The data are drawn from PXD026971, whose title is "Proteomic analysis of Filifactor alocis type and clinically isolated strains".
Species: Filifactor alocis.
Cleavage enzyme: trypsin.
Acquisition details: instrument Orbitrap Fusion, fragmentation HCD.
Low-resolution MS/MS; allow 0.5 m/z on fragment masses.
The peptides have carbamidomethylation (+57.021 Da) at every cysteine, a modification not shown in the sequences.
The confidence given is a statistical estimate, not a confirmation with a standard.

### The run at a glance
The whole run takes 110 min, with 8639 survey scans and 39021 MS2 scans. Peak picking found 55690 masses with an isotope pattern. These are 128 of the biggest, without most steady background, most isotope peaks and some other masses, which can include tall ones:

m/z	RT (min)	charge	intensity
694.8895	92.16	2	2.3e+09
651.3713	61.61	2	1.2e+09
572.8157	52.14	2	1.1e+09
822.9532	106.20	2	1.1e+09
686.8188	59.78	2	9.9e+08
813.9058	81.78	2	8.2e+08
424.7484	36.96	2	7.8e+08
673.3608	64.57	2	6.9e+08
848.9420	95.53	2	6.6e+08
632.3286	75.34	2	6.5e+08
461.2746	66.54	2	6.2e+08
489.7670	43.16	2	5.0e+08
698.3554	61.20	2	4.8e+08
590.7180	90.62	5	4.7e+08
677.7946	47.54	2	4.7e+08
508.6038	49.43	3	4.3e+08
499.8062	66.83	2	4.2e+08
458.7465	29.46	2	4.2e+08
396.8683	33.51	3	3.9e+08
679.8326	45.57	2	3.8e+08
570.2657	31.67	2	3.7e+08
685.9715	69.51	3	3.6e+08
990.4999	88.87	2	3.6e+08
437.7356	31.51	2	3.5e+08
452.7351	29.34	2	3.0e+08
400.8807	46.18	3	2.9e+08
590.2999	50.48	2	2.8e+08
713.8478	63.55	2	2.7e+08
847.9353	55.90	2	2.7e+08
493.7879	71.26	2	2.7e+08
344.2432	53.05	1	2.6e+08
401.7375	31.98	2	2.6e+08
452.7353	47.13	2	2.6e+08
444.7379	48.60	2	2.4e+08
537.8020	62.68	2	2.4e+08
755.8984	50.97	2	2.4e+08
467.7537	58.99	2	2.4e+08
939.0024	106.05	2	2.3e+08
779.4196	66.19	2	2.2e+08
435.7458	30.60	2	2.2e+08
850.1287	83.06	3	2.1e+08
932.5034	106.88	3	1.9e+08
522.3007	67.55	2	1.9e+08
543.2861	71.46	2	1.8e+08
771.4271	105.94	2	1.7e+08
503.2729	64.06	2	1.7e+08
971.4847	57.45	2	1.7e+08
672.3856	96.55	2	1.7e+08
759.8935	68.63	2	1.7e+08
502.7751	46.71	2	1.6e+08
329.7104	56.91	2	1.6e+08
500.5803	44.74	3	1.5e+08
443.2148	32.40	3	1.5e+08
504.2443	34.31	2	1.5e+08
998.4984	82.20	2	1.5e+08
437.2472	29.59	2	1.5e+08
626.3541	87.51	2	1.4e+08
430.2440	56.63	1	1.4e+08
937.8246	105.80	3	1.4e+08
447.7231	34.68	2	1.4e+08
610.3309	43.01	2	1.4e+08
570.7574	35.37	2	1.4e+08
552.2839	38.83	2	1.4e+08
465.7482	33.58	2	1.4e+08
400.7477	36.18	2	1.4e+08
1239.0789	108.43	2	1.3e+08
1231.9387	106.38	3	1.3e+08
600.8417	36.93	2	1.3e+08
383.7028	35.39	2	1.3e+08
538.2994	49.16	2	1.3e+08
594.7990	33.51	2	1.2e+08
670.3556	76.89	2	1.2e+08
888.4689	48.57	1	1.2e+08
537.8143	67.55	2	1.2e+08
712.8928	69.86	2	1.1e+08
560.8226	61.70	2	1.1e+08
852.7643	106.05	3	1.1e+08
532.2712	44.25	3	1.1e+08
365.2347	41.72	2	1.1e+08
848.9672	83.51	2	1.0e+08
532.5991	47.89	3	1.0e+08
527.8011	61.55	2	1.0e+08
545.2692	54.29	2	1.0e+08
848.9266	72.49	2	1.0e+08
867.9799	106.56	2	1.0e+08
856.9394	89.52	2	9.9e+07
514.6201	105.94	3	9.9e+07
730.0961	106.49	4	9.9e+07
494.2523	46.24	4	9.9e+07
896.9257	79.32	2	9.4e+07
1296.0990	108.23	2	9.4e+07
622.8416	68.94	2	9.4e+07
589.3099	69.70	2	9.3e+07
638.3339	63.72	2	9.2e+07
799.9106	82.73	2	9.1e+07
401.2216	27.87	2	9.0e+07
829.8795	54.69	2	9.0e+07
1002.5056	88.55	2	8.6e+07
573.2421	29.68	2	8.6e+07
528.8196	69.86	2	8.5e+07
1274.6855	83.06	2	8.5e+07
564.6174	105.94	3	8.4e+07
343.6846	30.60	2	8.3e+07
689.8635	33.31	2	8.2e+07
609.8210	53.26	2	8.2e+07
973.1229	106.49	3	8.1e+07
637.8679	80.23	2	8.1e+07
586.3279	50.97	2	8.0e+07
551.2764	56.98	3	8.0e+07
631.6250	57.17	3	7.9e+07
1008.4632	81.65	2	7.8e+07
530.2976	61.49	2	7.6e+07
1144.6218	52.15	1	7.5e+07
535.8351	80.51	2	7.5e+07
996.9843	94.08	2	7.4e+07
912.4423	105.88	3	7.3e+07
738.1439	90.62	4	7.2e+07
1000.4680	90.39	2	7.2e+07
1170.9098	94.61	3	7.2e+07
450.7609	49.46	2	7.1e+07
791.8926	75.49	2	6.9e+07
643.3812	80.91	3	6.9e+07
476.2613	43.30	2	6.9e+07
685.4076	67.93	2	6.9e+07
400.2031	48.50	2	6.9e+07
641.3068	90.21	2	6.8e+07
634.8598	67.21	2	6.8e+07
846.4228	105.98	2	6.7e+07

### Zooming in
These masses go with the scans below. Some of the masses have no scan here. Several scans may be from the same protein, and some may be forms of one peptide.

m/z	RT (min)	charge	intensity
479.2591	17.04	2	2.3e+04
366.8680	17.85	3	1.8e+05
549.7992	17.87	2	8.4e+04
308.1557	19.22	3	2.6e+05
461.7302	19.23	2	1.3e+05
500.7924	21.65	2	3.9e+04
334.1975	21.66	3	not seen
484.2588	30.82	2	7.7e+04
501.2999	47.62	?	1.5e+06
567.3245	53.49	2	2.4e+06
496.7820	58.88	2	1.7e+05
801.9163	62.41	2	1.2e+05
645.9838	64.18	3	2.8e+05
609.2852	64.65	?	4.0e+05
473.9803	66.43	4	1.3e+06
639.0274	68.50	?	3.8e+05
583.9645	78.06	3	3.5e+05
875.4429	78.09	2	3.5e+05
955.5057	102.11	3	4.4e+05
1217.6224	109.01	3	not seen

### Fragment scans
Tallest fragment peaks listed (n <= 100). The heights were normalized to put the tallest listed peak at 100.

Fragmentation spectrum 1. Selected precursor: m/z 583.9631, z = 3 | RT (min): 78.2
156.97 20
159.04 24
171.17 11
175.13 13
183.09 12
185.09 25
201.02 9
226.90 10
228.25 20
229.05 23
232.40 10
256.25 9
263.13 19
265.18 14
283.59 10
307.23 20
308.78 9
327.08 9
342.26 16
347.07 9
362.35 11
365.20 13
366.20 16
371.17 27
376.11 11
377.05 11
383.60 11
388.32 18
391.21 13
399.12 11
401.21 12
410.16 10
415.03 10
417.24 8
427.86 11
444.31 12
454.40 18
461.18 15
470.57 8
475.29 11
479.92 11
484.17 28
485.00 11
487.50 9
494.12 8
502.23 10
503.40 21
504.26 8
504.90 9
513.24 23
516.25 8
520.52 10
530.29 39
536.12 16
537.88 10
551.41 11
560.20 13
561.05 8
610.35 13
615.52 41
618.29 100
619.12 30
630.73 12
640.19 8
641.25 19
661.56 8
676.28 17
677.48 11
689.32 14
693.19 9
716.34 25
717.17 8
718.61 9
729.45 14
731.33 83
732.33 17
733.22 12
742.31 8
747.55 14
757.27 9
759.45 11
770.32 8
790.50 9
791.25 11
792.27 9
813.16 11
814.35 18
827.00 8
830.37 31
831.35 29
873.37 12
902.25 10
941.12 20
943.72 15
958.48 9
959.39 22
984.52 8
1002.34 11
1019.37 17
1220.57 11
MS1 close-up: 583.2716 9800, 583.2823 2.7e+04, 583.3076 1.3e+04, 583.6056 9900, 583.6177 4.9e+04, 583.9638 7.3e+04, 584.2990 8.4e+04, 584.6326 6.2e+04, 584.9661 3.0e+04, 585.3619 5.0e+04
Peak identities:
175.13  y1
388.32  y3
417.24  b4
479.92  y8²⁺
503.40  y4
504.26  y4 isotope
530.29  b5
615.52  b11-H2O²⁺
618.29  y5
619.12  y5 isotope
693.19  b6
731.33  y6
732.33  y6 isotope
830.37  y7
958.48  y8
1220.57  y10
Possible sequences:
1) STNNIYVQVIDDVNR - near certain, 99%
From: Large ribosomal subunit protein uL18 (rplR, D6GQ56)

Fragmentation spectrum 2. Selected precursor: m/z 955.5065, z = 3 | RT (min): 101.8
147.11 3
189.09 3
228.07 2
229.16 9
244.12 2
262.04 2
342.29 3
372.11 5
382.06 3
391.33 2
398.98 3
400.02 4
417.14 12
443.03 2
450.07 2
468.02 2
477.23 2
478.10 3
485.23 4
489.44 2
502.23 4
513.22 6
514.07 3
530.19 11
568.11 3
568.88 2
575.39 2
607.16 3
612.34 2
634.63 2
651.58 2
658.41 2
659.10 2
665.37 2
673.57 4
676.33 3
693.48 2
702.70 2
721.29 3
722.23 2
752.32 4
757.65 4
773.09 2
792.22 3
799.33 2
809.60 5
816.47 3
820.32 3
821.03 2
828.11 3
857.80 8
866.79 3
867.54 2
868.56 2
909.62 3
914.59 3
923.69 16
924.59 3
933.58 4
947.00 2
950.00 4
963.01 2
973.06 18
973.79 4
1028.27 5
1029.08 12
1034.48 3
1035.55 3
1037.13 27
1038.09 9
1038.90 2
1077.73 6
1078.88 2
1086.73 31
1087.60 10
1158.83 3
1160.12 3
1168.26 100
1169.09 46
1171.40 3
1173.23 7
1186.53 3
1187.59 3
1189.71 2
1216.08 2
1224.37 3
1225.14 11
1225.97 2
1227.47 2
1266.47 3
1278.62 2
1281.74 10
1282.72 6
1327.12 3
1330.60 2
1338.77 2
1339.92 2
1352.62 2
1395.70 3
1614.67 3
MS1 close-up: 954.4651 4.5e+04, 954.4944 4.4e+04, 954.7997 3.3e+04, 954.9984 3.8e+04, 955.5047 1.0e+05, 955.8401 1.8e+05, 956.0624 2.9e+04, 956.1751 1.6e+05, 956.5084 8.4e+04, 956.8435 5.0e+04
Relative to scan 1, this peptide measures about 1114.63 Da heavier. Shared peaks include scan 1's b4 and b5. Moved by the same mass, divided by the ion's charge: scan 1's y8²⁺ to 1037.13 (y19²⁺ here).
Peak identities:
147.11  y1
189.09  b2
244.12  y2-H2O
262.04  y2
417.14  b4
513.22  b5-NH3
530.19  b5
676.33  b6-NH3
721.29  y7
809.60  y15²⁺
820.32  y8
923.69  y17²⁺
933.58  y9
973.06  y18²⁺
1034.48  y10
1037.13  y19²⁺
1086.73  y20²⁺
1168.26  y21²⁺
1225.14  y22²⁺
1281.74  y23²⁺
1338.77  y24²⁺
Possible sequences:
1) STNNIYVQVIDDVNRVTLVSASTLDK - near certain, 99%
From: Large ribosomal subunit protein uL18 (rplR, D6GQ56)

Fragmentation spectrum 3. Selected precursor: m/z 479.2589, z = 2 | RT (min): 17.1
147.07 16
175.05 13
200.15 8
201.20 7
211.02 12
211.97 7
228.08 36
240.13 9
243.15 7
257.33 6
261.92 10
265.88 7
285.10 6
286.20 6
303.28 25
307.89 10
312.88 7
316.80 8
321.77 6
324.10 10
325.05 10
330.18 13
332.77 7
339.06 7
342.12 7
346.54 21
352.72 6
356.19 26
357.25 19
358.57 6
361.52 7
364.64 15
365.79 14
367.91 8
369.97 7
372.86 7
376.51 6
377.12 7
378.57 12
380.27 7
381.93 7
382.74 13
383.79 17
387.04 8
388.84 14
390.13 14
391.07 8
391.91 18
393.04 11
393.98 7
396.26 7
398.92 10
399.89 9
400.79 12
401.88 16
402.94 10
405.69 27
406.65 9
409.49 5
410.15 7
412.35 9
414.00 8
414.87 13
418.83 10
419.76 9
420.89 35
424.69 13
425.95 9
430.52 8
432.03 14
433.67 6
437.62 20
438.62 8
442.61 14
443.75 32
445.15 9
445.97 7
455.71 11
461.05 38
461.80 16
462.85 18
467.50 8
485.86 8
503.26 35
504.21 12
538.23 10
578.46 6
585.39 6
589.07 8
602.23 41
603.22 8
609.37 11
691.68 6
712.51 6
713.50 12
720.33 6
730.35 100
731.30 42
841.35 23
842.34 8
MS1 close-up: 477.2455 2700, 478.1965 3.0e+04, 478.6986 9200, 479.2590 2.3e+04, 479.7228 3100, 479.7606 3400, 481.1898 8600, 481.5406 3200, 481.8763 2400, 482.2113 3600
Peak identities:
175.05  y1
200.15  a2
211.02  b2-NH3
228.08  b2
303.28  y3
339.06  b3-NH3
356.19  b3
420.89  y8-H2O²⁺
503.26  y5
504.21  y5 isotope
602.23  y6
603.22  y6 isotope
730.35  y7
731.30  y7 isotope
841.35  y8-NH3
842.34  y8-NH3 isotope
Possible sequences:
1) VQQVAEGAR - near certain, 99%
From: Large ribosomal subunit protein uL18 (rplR, D6GQ56)

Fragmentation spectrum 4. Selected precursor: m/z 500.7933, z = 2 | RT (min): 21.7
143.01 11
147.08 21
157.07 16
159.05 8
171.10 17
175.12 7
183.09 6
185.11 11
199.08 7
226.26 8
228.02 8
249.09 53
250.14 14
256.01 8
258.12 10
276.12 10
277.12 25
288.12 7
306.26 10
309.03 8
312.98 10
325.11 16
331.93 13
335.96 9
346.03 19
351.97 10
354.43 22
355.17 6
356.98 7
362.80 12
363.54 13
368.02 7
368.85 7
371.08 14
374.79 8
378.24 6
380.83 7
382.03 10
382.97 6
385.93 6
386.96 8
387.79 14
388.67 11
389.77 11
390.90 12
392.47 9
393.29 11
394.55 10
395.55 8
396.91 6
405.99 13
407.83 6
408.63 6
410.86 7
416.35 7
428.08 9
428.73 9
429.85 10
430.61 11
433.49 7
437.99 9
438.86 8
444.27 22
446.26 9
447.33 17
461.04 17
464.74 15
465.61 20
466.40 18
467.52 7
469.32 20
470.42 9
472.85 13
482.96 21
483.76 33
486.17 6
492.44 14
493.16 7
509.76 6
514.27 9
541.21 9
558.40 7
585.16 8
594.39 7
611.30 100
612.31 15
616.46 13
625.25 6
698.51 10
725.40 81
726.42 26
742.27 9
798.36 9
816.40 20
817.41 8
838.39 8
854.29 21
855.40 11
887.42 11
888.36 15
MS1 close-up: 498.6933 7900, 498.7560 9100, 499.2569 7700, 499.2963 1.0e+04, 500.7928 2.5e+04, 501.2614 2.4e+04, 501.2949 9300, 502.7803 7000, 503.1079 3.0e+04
Peak identities:
147.08  y1
157.07  a2
185.11  b2
256.01  b3
258.12  y2-H2O
276.12  y2
444.27  y8²⁺
541.21  b5
594.39  b6-H2O
616.46  y5
725.40  b7
726.42  b7 isotope
816.40  y7
817.41  y7 isotope
887.42  y8
Possible sequences:
1) IAAERAIEK - near certain, 99%
From: Large ribosomal subunit protein uL18 (rplR, D6GQ56)

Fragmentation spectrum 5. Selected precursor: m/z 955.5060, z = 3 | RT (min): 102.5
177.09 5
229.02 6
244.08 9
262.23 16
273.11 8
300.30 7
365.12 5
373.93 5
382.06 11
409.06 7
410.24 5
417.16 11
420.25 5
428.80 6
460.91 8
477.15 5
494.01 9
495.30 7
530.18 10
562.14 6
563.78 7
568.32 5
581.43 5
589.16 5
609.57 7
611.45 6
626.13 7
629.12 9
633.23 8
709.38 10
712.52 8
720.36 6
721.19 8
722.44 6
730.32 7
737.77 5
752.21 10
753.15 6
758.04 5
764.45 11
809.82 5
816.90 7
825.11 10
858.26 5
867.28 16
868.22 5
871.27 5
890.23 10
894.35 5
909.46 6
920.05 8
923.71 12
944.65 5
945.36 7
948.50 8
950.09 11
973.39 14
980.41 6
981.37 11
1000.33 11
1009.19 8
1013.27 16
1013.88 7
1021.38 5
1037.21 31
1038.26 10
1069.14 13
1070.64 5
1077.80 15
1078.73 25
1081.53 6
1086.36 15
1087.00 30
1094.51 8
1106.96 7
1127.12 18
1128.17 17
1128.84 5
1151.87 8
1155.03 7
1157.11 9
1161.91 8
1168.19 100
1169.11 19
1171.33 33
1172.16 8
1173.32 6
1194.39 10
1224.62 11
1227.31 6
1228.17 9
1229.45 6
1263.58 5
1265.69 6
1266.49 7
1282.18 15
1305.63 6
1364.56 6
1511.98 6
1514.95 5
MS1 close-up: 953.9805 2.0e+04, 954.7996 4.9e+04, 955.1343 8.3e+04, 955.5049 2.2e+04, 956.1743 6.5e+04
Same precursor as scan 2. Shared peaks include that scan's y2, y7, y17²⁺, y18²⁺, y19²⁺, y20²⁺, y21²⁺ and y23²⁺.
Peak identities:
244.08  y2-H2O
262.23  y2
417.16  b4
530.18  b5
721.19  y7
752.21  y14²⁺
764.45  a7
867.28  y16²⁺
923.71  y17²⁺
973.39  y18²⁺
1037.21  y19²⁺
1077.80  y20-H2O²⁺
1087.00  y20²⁺
1151.87  b21²⁺
1168.19  y21²⁺
1224.62  y22²⁺
1282.18  y23²⁺
Possible sequences:
1) STNNIYVQVIDDVNRVTLVSASTLDK - near certain, 99%
From: Large ribosomal subunit protein uL18 (rplR, D6GQ56)

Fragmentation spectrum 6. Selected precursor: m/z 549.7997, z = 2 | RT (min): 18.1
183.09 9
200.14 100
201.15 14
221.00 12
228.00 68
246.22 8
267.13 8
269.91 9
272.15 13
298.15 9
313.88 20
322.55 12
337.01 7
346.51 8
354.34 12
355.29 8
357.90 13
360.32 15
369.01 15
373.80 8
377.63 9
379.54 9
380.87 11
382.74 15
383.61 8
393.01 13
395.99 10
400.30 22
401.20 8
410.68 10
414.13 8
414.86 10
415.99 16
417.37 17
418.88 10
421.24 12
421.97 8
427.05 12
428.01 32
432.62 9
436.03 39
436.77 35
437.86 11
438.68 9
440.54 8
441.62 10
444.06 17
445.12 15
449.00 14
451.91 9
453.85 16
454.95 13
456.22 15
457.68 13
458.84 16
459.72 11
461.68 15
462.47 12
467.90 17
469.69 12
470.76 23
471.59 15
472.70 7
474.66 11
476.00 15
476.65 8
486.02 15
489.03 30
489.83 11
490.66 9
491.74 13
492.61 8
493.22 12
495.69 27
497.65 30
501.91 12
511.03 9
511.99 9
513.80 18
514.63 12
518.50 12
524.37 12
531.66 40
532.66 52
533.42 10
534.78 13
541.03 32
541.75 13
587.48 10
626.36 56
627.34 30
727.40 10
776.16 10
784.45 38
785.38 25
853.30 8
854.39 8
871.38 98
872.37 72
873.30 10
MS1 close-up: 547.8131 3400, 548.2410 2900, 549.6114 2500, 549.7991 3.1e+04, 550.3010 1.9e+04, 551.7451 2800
Peak identities:
200.14  a2
228.00  b2
272.15  y2
298.15  b3-NH3
400.30  y3
401.20  y3 isotope
414.13  b8²⁺
456.22  b5-NH3
541.03  prec-H2O²⁺
626.36  y5
627.34  y5 isotope
727.40  y6
784.45  y7
871.38  y8
Possible sequences:
1) NLSGTPEKPR - near certain, 99%
From: Large ribosomal subunit protein uL18 (rplR, D6GQ56)

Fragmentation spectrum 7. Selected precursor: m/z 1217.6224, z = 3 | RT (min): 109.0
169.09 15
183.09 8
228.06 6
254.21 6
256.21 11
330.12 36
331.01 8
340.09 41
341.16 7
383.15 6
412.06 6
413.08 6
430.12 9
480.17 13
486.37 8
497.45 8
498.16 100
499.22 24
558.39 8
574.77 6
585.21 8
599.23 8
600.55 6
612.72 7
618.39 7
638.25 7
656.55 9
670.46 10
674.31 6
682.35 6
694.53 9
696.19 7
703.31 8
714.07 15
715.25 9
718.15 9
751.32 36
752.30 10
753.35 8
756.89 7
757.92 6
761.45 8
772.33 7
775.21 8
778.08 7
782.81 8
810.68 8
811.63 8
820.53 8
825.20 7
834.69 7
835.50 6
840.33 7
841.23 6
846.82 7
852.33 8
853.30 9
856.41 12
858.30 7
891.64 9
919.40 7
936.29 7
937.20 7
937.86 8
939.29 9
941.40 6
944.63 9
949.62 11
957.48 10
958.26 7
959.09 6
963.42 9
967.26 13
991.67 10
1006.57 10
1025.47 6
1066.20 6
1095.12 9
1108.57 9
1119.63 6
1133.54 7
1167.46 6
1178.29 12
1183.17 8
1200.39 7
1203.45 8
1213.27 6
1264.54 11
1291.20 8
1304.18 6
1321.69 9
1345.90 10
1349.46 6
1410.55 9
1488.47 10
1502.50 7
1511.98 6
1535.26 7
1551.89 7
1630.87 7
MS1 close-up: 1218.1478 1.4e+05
Peak identities: nothing assigned
Possible sequences: no peptide assigned

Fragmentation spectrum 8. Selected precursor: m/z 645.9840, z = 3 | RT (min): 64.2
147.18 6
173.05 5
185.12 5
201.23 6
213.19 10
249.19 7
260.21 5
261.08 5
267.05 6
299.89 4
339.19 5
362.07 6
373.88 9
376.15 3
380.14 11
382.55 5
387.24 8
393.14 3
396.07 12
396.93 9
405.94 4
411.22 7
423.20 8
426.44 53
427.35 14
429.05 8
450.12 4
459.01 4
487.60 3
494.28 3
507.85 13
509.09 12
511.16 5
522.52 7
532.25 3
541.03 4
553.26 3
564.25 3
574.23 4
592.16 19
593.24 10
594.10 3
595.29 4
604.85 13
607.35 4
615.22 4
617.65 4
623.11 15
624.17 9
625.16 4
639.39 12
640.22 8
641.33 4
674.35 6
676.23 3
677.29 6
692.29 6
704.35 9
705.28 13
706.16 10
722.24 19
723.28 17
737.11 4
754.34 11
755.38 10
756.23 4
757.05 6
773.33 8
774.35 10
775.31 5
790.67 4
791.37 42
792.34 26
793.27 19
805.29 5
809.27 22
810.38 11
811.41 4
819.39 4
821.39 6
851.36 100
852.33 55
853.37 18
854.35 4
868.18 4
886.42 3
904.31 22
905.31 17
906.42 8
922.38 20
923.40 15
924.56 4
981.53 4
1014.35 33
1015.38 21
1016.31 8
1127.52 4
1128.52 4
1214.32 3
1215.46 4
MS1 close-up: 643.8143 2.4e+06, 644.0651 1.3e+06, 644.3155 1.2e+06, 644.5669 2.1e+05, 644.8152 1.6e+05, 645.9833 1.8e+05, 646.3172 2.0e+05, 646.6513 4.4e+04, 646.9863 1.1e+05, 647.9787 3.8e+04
Peak identities:
260.21  y2
267.05  b2
380.14  b3
423.20  y3
426.44  y7²⁺
507.85  y8²⁺
564.25  y9²⁺
592.16  b10²⁺
623.11  b5
639.39  y5
705.28  y12-H2O²⁺ or b6-NH3
722.24  b6
754.34  y6
791.37  b7-H2O
792.34  b7-H2O isotope
809.27  b7
810.38  b7 isotope
851.36  y7
852.33  y7 isotope
904.31  b8-H2O or y15²⁺
922.38  b8
923.40  b8 isotope
1014.35  y8
1015.38  y8 isotope
1127.52  y9
Possible sequences:
1) EHLENVSIYPDSEYIK - near certain, 99%
From: Histidinol-phosphate transaminase (HMPREF0389_00117, D6GRB2)

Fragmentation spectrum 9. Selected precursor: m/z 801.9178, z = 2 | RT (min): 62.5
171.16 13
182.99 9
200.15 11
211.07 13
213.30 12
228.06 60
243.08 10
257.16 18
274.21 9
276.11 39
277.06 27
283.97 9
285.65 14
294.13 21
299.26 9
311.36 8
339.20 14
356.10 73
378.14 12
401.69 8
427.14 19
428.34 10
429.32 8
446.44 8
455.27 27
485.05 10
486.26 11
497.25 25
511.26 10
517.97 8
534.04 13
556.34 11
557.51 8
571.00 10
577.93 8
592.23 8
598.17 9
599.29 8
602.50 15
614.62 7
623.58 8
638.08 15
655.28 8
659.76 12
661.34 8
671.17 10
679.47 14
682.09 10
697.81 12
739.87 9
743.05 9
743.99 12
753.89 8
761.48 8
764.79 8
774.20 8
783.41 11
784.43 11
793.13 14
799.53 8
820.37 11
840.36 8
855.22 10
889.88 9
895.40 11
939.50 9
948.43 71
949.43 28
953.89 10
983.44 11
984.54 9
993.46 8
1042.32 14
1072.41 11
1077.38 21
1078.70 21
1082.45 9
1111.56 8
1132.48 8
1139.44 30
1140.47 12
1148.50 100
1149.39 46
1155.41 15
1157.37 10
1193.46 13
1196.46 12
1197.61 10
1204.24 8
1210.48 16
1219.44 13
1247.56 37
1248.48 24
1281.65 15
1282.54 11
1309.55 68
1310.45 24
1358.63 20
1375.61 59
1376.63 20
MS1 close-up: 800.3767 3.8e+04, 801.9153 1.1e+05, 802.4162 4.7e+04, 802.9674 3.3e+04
Against scan 3, this peptide measures about 645.32 Da heavier. The peaks in common include scan 3's b2 and b3. Shifted by that mass: scan 3's y1 to 820.37 (y7 here), y3 to 948.43 (y9 here), y5 to 1148.50 (y11 here), y6 to 1247.56 (y12 here), y7 to 1375.61 (y13 here).
Peak identities:
200.15  a2
211.07  b2-NH3
228.06  b2
276.11  y2-H2O
294.13  y2
356.10  b3
401.69  y7-H2O²⁺
427.14  a4
446.44  y8²⁺
455.27  b4
655.28  b6
783.41  b8
793.13  prec-H2O²⁺
820.37  y7
939.50  b9
948.43  y9
949.43  y9 isotope
1077.38  y10
1111.56  a11
1139.44  b11
1140.47  b11 isotope
1148.50  y11
1149.39  y11 isotope
1196.46  b12
1197.61  b12 isotope
1247.56  y12
1248.48  y12 isotope
1281.65  a13
1309.55  b13
1310.45  b13 isotope
1358.63  y13-NH3
1375.61  y13
1376.63  y13 isotope
Possible sequences:
1) VQQVAEGAREAGLQF - near certain, 99%
From: Large ribosomal subunit protein uL18 (rplR, D6GQ56)

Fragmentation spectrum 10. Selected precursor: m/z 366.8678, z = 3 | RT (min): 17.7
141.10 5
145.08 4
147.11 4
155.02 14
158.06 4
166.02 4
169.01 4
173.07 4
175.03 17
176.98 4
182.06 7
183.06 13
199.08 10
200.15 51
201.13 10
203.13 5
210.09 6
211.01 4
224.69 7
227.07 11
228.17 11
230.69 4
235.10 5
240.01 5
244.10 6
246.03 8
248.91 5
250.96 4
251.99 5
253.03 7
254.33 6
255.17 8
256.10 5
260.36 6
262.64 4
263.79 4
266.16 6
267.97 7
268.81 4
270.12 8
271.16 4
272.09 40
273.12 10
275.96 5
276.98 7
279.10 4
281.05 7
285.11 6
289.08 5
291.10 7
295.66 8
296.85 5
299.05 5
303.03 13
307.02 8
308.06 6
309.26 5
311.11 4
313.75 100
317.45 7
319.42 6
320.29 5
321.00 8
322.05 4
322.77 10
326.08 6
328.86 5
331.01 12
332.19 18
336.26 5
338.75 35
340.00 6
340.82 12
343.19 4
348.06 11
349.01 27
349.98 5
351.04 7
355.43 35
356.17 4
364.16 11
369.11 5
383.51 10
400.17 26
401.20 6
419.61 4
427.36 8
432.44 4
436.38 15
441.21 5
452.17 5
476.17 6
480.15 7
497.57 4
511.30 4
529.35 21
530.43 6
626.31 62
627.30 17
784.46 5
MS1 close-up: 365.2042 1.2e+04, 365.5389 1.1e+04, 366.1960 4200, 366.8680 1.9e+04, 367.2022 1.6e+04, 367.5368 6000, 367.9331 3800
The same neutral mass as scan 6, at another charge and at about the same time. Shared peaks include scan 6's y2, y3, y5 and y7.
Peak identities:
175.03  y1
200.15  a2
272.09  y2
313.75  y5²⁺
364.16  y6²⁺
400.17  y3
401.20  y3 isotope
427.36  y8-H2O²⁺
436.38  y8²⁺
529.35  y4
530.43  y4 isotope
626.31  y5
627.30  y5 isotope
784.46  y7
Possible sequences:
1) NLSGTPEKPR - near certain, 99%
From: Large ribosomal subunit protein uL18 (rplR, D6GQ56)

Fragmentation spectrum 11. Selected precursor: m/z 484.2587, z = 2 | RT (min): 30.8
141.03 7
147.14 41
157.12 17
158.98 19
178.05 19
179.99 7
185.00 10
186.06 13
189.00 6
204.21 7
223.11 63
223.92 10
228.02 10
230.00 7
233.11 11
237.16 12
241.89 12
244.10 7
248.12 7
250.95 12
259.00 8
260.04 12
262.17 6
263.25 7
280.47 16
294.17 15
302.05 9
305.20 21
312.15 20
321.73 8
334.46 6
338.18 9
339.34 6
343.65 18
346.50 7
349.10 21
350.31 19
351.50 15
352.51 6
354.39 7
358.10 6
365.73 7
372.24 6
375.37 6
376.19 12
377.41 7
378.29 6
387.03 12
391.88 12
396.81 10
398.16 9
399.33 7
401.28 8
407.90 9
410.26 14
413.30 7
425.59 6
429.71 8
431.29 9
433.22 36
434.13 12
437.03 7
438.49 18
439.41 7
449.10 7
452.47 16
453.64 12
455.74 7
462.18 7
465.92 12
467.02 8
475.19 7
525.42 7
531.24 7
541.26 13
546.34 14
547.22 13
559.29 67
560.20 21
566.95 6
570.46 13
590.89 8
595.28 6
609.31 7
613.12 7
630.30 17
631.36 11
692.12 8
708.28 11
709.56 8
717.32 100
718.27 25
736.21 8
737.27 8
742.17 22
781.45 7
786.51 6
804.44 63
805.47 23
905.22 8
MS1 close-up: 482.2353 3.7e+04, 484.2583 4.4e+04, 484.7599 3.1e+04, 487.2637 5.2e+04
Peak identities:
147.14  y1
223.11  a2
230.00  y2-H2O
233.11  b2-H2O
248.12  y2
250.95  b2
338.18  b3
349.10  y3
462.18  y4
475.19  prec-H2O²⁺
541.26  y5-H2O
559.29  y5
560.20  y5 isotope
630.30  y6
717.32  y7
718.27  y7 isotope
804.44  y8
805.47  y8 isotope
Possible sequences:
1) YSSAPLTTK - near certain, 99%
From: Histidinol-phosphate transaminase (HMPREF0389_00117, D6GRB2)

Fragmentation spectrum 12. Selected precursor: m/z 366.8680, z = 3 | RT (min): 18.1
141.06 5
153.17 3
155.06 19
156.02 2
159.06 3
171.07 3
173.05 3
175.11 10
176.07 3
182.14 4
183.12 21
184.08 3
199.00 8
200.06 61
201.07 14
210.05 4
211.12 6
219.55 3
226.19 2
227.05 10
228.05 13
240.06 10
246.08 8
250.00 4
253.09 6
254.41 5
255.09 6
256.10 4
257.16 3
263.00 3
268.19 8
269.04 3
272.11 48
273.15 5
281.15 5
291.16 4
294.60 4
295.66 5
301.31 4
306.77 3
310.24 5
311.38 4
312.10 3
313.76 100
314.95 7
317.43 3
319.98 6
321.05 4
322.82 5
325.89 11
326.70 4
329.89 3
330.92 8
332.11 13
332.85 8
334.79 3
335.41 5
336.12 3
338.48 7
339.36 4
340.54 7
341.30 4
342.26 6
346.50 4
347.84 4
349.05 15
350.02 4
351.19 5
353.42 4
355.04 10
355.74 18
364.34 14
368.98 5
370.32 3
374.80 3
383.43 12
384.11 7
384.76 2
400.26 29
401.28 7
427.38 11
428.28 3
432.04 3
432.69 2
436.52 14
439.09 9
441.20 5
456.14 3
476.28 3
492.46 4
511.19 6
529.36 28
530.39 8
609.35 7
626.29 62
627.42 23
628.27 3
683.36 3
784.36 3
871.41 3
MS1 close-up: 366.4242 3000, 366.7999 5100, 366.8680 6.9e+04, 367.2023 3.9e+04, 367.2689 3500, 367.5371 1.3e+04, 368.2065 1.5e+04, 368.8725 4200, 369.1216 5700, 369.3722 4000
The same precursor as scan 10 and at about the same time. Shared peaks include that scan's y2, y3, y4, y5, y5²⁺, y6²⁺, y7 and y8²⁺.
Peak identities:
175.11  y1
200.06  a2
228.05  b2 or b5-H2O²⁺
272.11  y2
313.76  y5²⁺
355.04  b4-NH3 or y6-H2O²⁺
364.34  y6²⁺
400.26  y3
401.28  y3 isotope
427.38  y8-H2O²⁺
436.52  y8²⁺
529.36  y4
530.39  y4 isotope
626.29  y5
627.42  y5 isotope
784.36  y7
871.41  y8
Possible sequences:
1) NLSGTPEKPR - near certain, 99%
From: Large ribosomal subunit protein uL18 (rplR, D6GQ56)

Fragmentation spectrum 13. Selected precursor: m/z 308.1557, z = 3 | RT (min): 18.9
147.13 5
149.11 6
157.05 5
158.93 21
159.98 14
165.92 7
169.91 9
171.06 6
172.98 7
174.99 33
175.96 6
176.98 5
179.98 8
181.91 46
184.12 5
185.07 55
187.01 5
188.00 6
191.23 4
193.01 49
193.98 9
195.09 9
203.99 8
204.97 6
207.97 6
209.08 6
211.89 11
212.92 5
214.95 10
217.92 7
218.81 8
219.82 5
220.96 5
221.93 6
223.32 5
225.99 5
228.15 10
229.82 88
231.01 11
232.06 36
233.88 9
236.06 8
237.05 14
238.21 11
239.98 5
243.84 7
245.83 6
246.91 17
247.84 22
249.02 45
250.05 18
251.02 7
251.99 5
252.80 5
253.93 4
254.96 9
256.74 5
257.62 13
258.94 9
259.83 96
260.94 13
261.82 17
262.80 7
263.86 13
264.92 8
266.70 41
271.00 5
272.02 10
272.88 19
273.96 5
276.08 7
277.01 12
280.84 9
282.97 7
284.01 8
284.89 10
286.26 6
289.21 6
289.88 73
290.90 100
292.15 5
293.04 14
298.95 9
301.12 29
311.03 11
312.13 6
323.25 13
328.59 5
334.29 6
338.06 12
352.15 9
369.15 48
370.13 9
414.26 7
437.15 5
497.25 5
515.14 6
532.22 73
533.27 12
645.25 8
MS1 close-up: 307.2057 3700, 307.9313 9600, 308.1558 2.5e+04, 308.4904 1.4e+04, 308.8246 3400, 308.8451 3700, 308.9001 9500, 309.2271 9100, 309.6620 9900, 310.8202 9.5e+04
Peak identities:
174.99  y1
185.07  y3²⁺
232.06  y2
266.70  y4²⁺
323.25  y5²⁺
352.15  y3-NH3
369.15  y3
370.13  y3 isotope
532.22  y4
533.27  y4 isotope
645.25  y5
Possible sequences:
1) GGYIYHGR - near certain, 98%
From: Large ribosomal subunit protein uL18 (rplR, D6GQ56)

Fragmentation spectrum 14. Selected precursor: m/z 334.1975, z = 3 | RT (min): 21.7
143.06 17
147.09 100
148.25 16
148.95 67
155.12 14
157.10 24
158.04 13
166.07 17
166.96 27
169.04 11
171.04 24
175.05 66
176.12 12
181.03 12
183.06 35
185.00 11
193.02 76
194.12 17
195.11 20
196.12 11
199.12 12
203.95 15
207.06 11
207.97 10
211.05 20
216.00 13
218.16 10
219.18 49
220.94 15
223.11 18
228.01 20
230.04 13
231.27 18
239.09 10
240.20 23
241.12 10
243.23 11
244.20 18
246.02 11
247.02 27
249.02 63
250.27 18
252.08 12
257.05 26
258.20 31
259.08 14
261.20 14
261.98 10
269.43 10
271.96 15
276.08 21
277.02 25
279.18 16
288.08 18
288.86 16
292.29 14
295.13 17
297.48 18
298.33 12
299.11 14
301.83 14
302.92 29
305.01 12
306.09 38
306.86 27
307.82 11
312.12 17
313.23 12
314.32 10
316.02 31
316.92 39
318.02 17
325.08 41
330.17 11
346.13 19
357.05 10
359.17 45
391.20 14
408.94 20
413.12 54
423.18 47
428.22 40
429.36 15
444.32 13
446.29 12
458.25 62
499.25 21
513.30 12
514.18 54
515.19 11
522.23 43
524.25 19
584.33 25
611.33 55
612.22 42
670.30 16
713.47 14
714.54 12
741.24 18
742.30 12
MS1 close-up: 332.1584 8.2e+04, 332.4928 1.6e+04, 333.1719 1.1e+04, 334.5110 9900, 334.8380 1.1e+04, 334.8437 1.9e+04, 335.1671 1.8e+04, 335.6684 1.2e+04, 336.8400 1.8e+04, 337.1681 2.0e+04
Same neutral mass as scan 4, in a different charge state and at about the same time. The peaks in common include scan 4's y1, y2 and y8²⁺.
Peak identities:
147.09  y1
157.10  a2
193.02  b4²⁺
276.08  y2
408.94  y7²⁺
428.22  b8²⁺
444.32  y8²⁺
Possible sequences:
1) IAAERAIEK - very likely, 85%
From: Large ribosomal subunit protein uL18 (rplR, D6GQ56)

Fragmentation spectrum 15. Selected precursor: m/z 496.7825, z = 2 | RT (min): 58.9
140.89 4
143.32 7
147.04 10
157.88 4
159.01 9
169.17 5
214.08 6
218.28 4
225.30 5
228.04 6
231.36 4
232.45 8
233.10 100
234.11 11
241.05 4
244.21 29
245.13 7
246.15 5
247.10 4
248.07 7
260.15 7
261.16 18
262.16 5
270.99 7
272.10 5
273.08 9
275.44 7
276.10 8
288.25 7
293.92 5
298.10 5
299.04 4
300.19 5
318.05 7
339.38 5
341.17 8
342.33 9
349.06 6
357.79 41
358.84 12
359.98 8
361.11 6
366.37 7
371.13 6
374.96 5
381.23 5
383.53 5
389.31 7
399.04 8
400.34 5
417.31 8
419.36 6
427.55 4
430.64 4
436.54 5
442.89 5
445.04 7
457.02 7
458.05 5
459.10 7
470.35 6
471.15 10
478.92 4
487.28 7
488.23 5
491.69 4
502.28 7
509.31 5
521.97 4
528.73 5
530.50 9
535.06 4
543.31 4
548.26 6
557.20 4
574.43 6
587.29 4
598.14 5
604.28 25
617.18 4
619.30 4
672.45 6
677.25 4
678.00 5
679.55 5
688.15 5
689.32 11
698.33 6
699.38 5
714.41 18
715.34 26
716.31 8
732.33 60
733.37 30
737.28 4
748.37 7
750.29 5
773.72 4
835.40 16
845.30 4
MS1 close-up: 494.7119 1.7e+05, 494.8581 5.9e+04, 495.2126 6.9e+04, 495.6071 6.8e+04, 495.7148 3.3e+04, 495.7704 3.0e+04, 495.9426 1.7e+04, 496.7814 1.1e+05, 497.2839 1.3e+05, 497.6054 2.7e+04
Peak identities:
147.04  y1
233.10  a2
244.21  y2
261.16  b2
341.17  y3-NH3
371.13  b3-H2O
587.29  y5-NH3
604.28  y5
715.34  y6-NH3
716.31  y6-NH3 isotope
732.33  y6
733.37  y6 isotope
Possible sequences:
1) FIQFVNPK - near certain, 99%
From: Histidinol-phosphate transaminase (HMPREF0389_00117, D6GRB2)

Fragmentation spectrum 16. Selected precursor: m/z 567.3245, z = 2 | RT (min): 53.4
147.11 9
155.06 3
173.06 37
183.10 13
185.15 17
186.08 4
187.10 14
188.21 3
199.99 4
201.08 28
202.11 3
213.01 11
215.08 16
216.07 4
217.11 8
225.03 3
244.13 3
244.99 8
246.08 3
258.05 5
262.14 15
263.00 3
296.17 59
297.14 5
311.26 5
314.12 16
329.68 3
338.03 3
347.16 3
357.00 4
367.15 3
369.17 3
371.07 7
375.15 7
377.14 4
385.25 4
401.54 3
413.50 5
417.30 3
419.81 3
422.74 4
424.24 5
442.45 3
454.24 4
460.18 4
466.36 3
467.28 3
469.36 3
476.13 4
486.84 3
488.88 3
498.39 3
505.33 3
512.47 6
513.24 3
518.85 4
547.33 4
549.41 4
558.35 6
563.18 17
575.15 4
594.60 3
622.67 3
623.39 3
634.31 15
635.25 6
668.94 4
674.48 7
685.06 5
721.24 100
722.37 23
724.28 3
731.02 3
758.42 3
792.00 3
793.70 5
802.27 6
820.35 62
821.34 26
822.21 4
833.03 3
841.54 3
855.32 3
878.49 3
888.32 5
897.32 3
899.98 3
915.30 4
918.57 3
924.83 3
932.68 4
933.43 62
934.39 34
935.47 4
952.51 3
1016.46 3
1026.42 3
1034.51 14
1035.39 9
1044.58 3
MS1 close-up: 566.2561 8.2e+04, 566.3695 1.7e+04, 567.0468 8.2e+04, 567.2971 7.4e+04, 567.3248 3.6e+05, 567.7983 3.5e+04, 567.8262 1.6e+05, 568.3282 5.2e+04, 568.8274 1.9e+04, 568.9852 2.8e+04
Compared with scan 2, the neutral mass is about 1730.86 Da lighter. The peaks in common include that scan's y1, y2, y7, y8, y9 and y10.
Peak identities:
147.11  y1
173.06  a2
183.10  b2-H2O
201.08  b2
262.14  y2
296.17  b3-H2O
314.12  b3
375.15  y3
385.25  a4
476.13  y4
563.18  y5
634.31  y6
635.25  y6 isotope
721.24  y7
722.37  y7 isotope
820.35  y8
821.34  y8 isotope
933.43  y9
934.39  y9 isotope
1016.46  y10-H2O
1034.51  y10
1035.39  y10 isotope
Possible sequences:
1) VTLVSASTLDK - near certain, 99%
From: Large ribosomal subunit protein uL18 (rplR, D6GQ56)

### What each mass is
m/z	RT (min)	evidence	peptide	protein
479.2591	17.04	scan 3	VQQVAEGAR	rplR
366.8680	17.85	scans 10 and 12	NLSGTPEKPR	rplR
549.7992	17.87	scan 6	NLSGTPEKPR	rplR
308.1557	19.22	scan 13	GGYIYHGR	rplR
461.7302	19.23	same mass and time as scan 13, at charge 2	GGYIYHGR	rplR
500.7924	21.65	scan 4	IAAERAIEK	rplR
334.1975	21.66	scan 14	IAAERAIEK	rplR
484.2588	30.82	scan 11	YSSAPLTTK	Histidinol-phosphate transaminase (D6GRB2)
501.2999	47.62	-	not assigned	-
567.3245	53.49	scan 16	VTLVSASTLDK	rplR
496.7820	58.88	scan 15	FIQFVNPK	Histidinol-phosphate transaminase (D6GRB2)
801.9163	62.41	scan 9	VQQVAEGAREAGLQF	rplR
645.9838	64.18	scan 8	EHLENVSIYPDSEYIK	Histidinol-phosphate transaminase (D6GRB2)
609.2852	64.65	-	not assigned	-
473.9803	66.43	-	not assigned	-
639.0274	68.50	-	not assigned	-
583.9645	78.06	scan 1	STNNIYVQVIDDVNR	rplR
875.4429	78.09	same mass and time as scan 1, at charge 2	STNNIYVQVIDDVNR	rplR
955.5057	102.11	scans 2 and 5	STNNIYVQVIDDVNRVTLVSASTLDK	rplR
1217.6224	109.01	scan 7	not assigned	-

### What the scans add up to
- Scans 1, 2, 3, 4, 5, 6, 9, 10, 12, 13, 14 and 16: 8 peptides of Large ribosomal subunit protein uL18 (rplR, D6GQ56). These scans cover residues 21-30, 36-61, 82-90 and 100-122 of its 122 residues.
- Scans 8, 11 and 15: 3 peptides of Histidinol-phosphate transaminase (HMPREF0389_00117, D6GRB2). These scans cover residues 46-61, 90-97 and 195-203 of its 361 residues.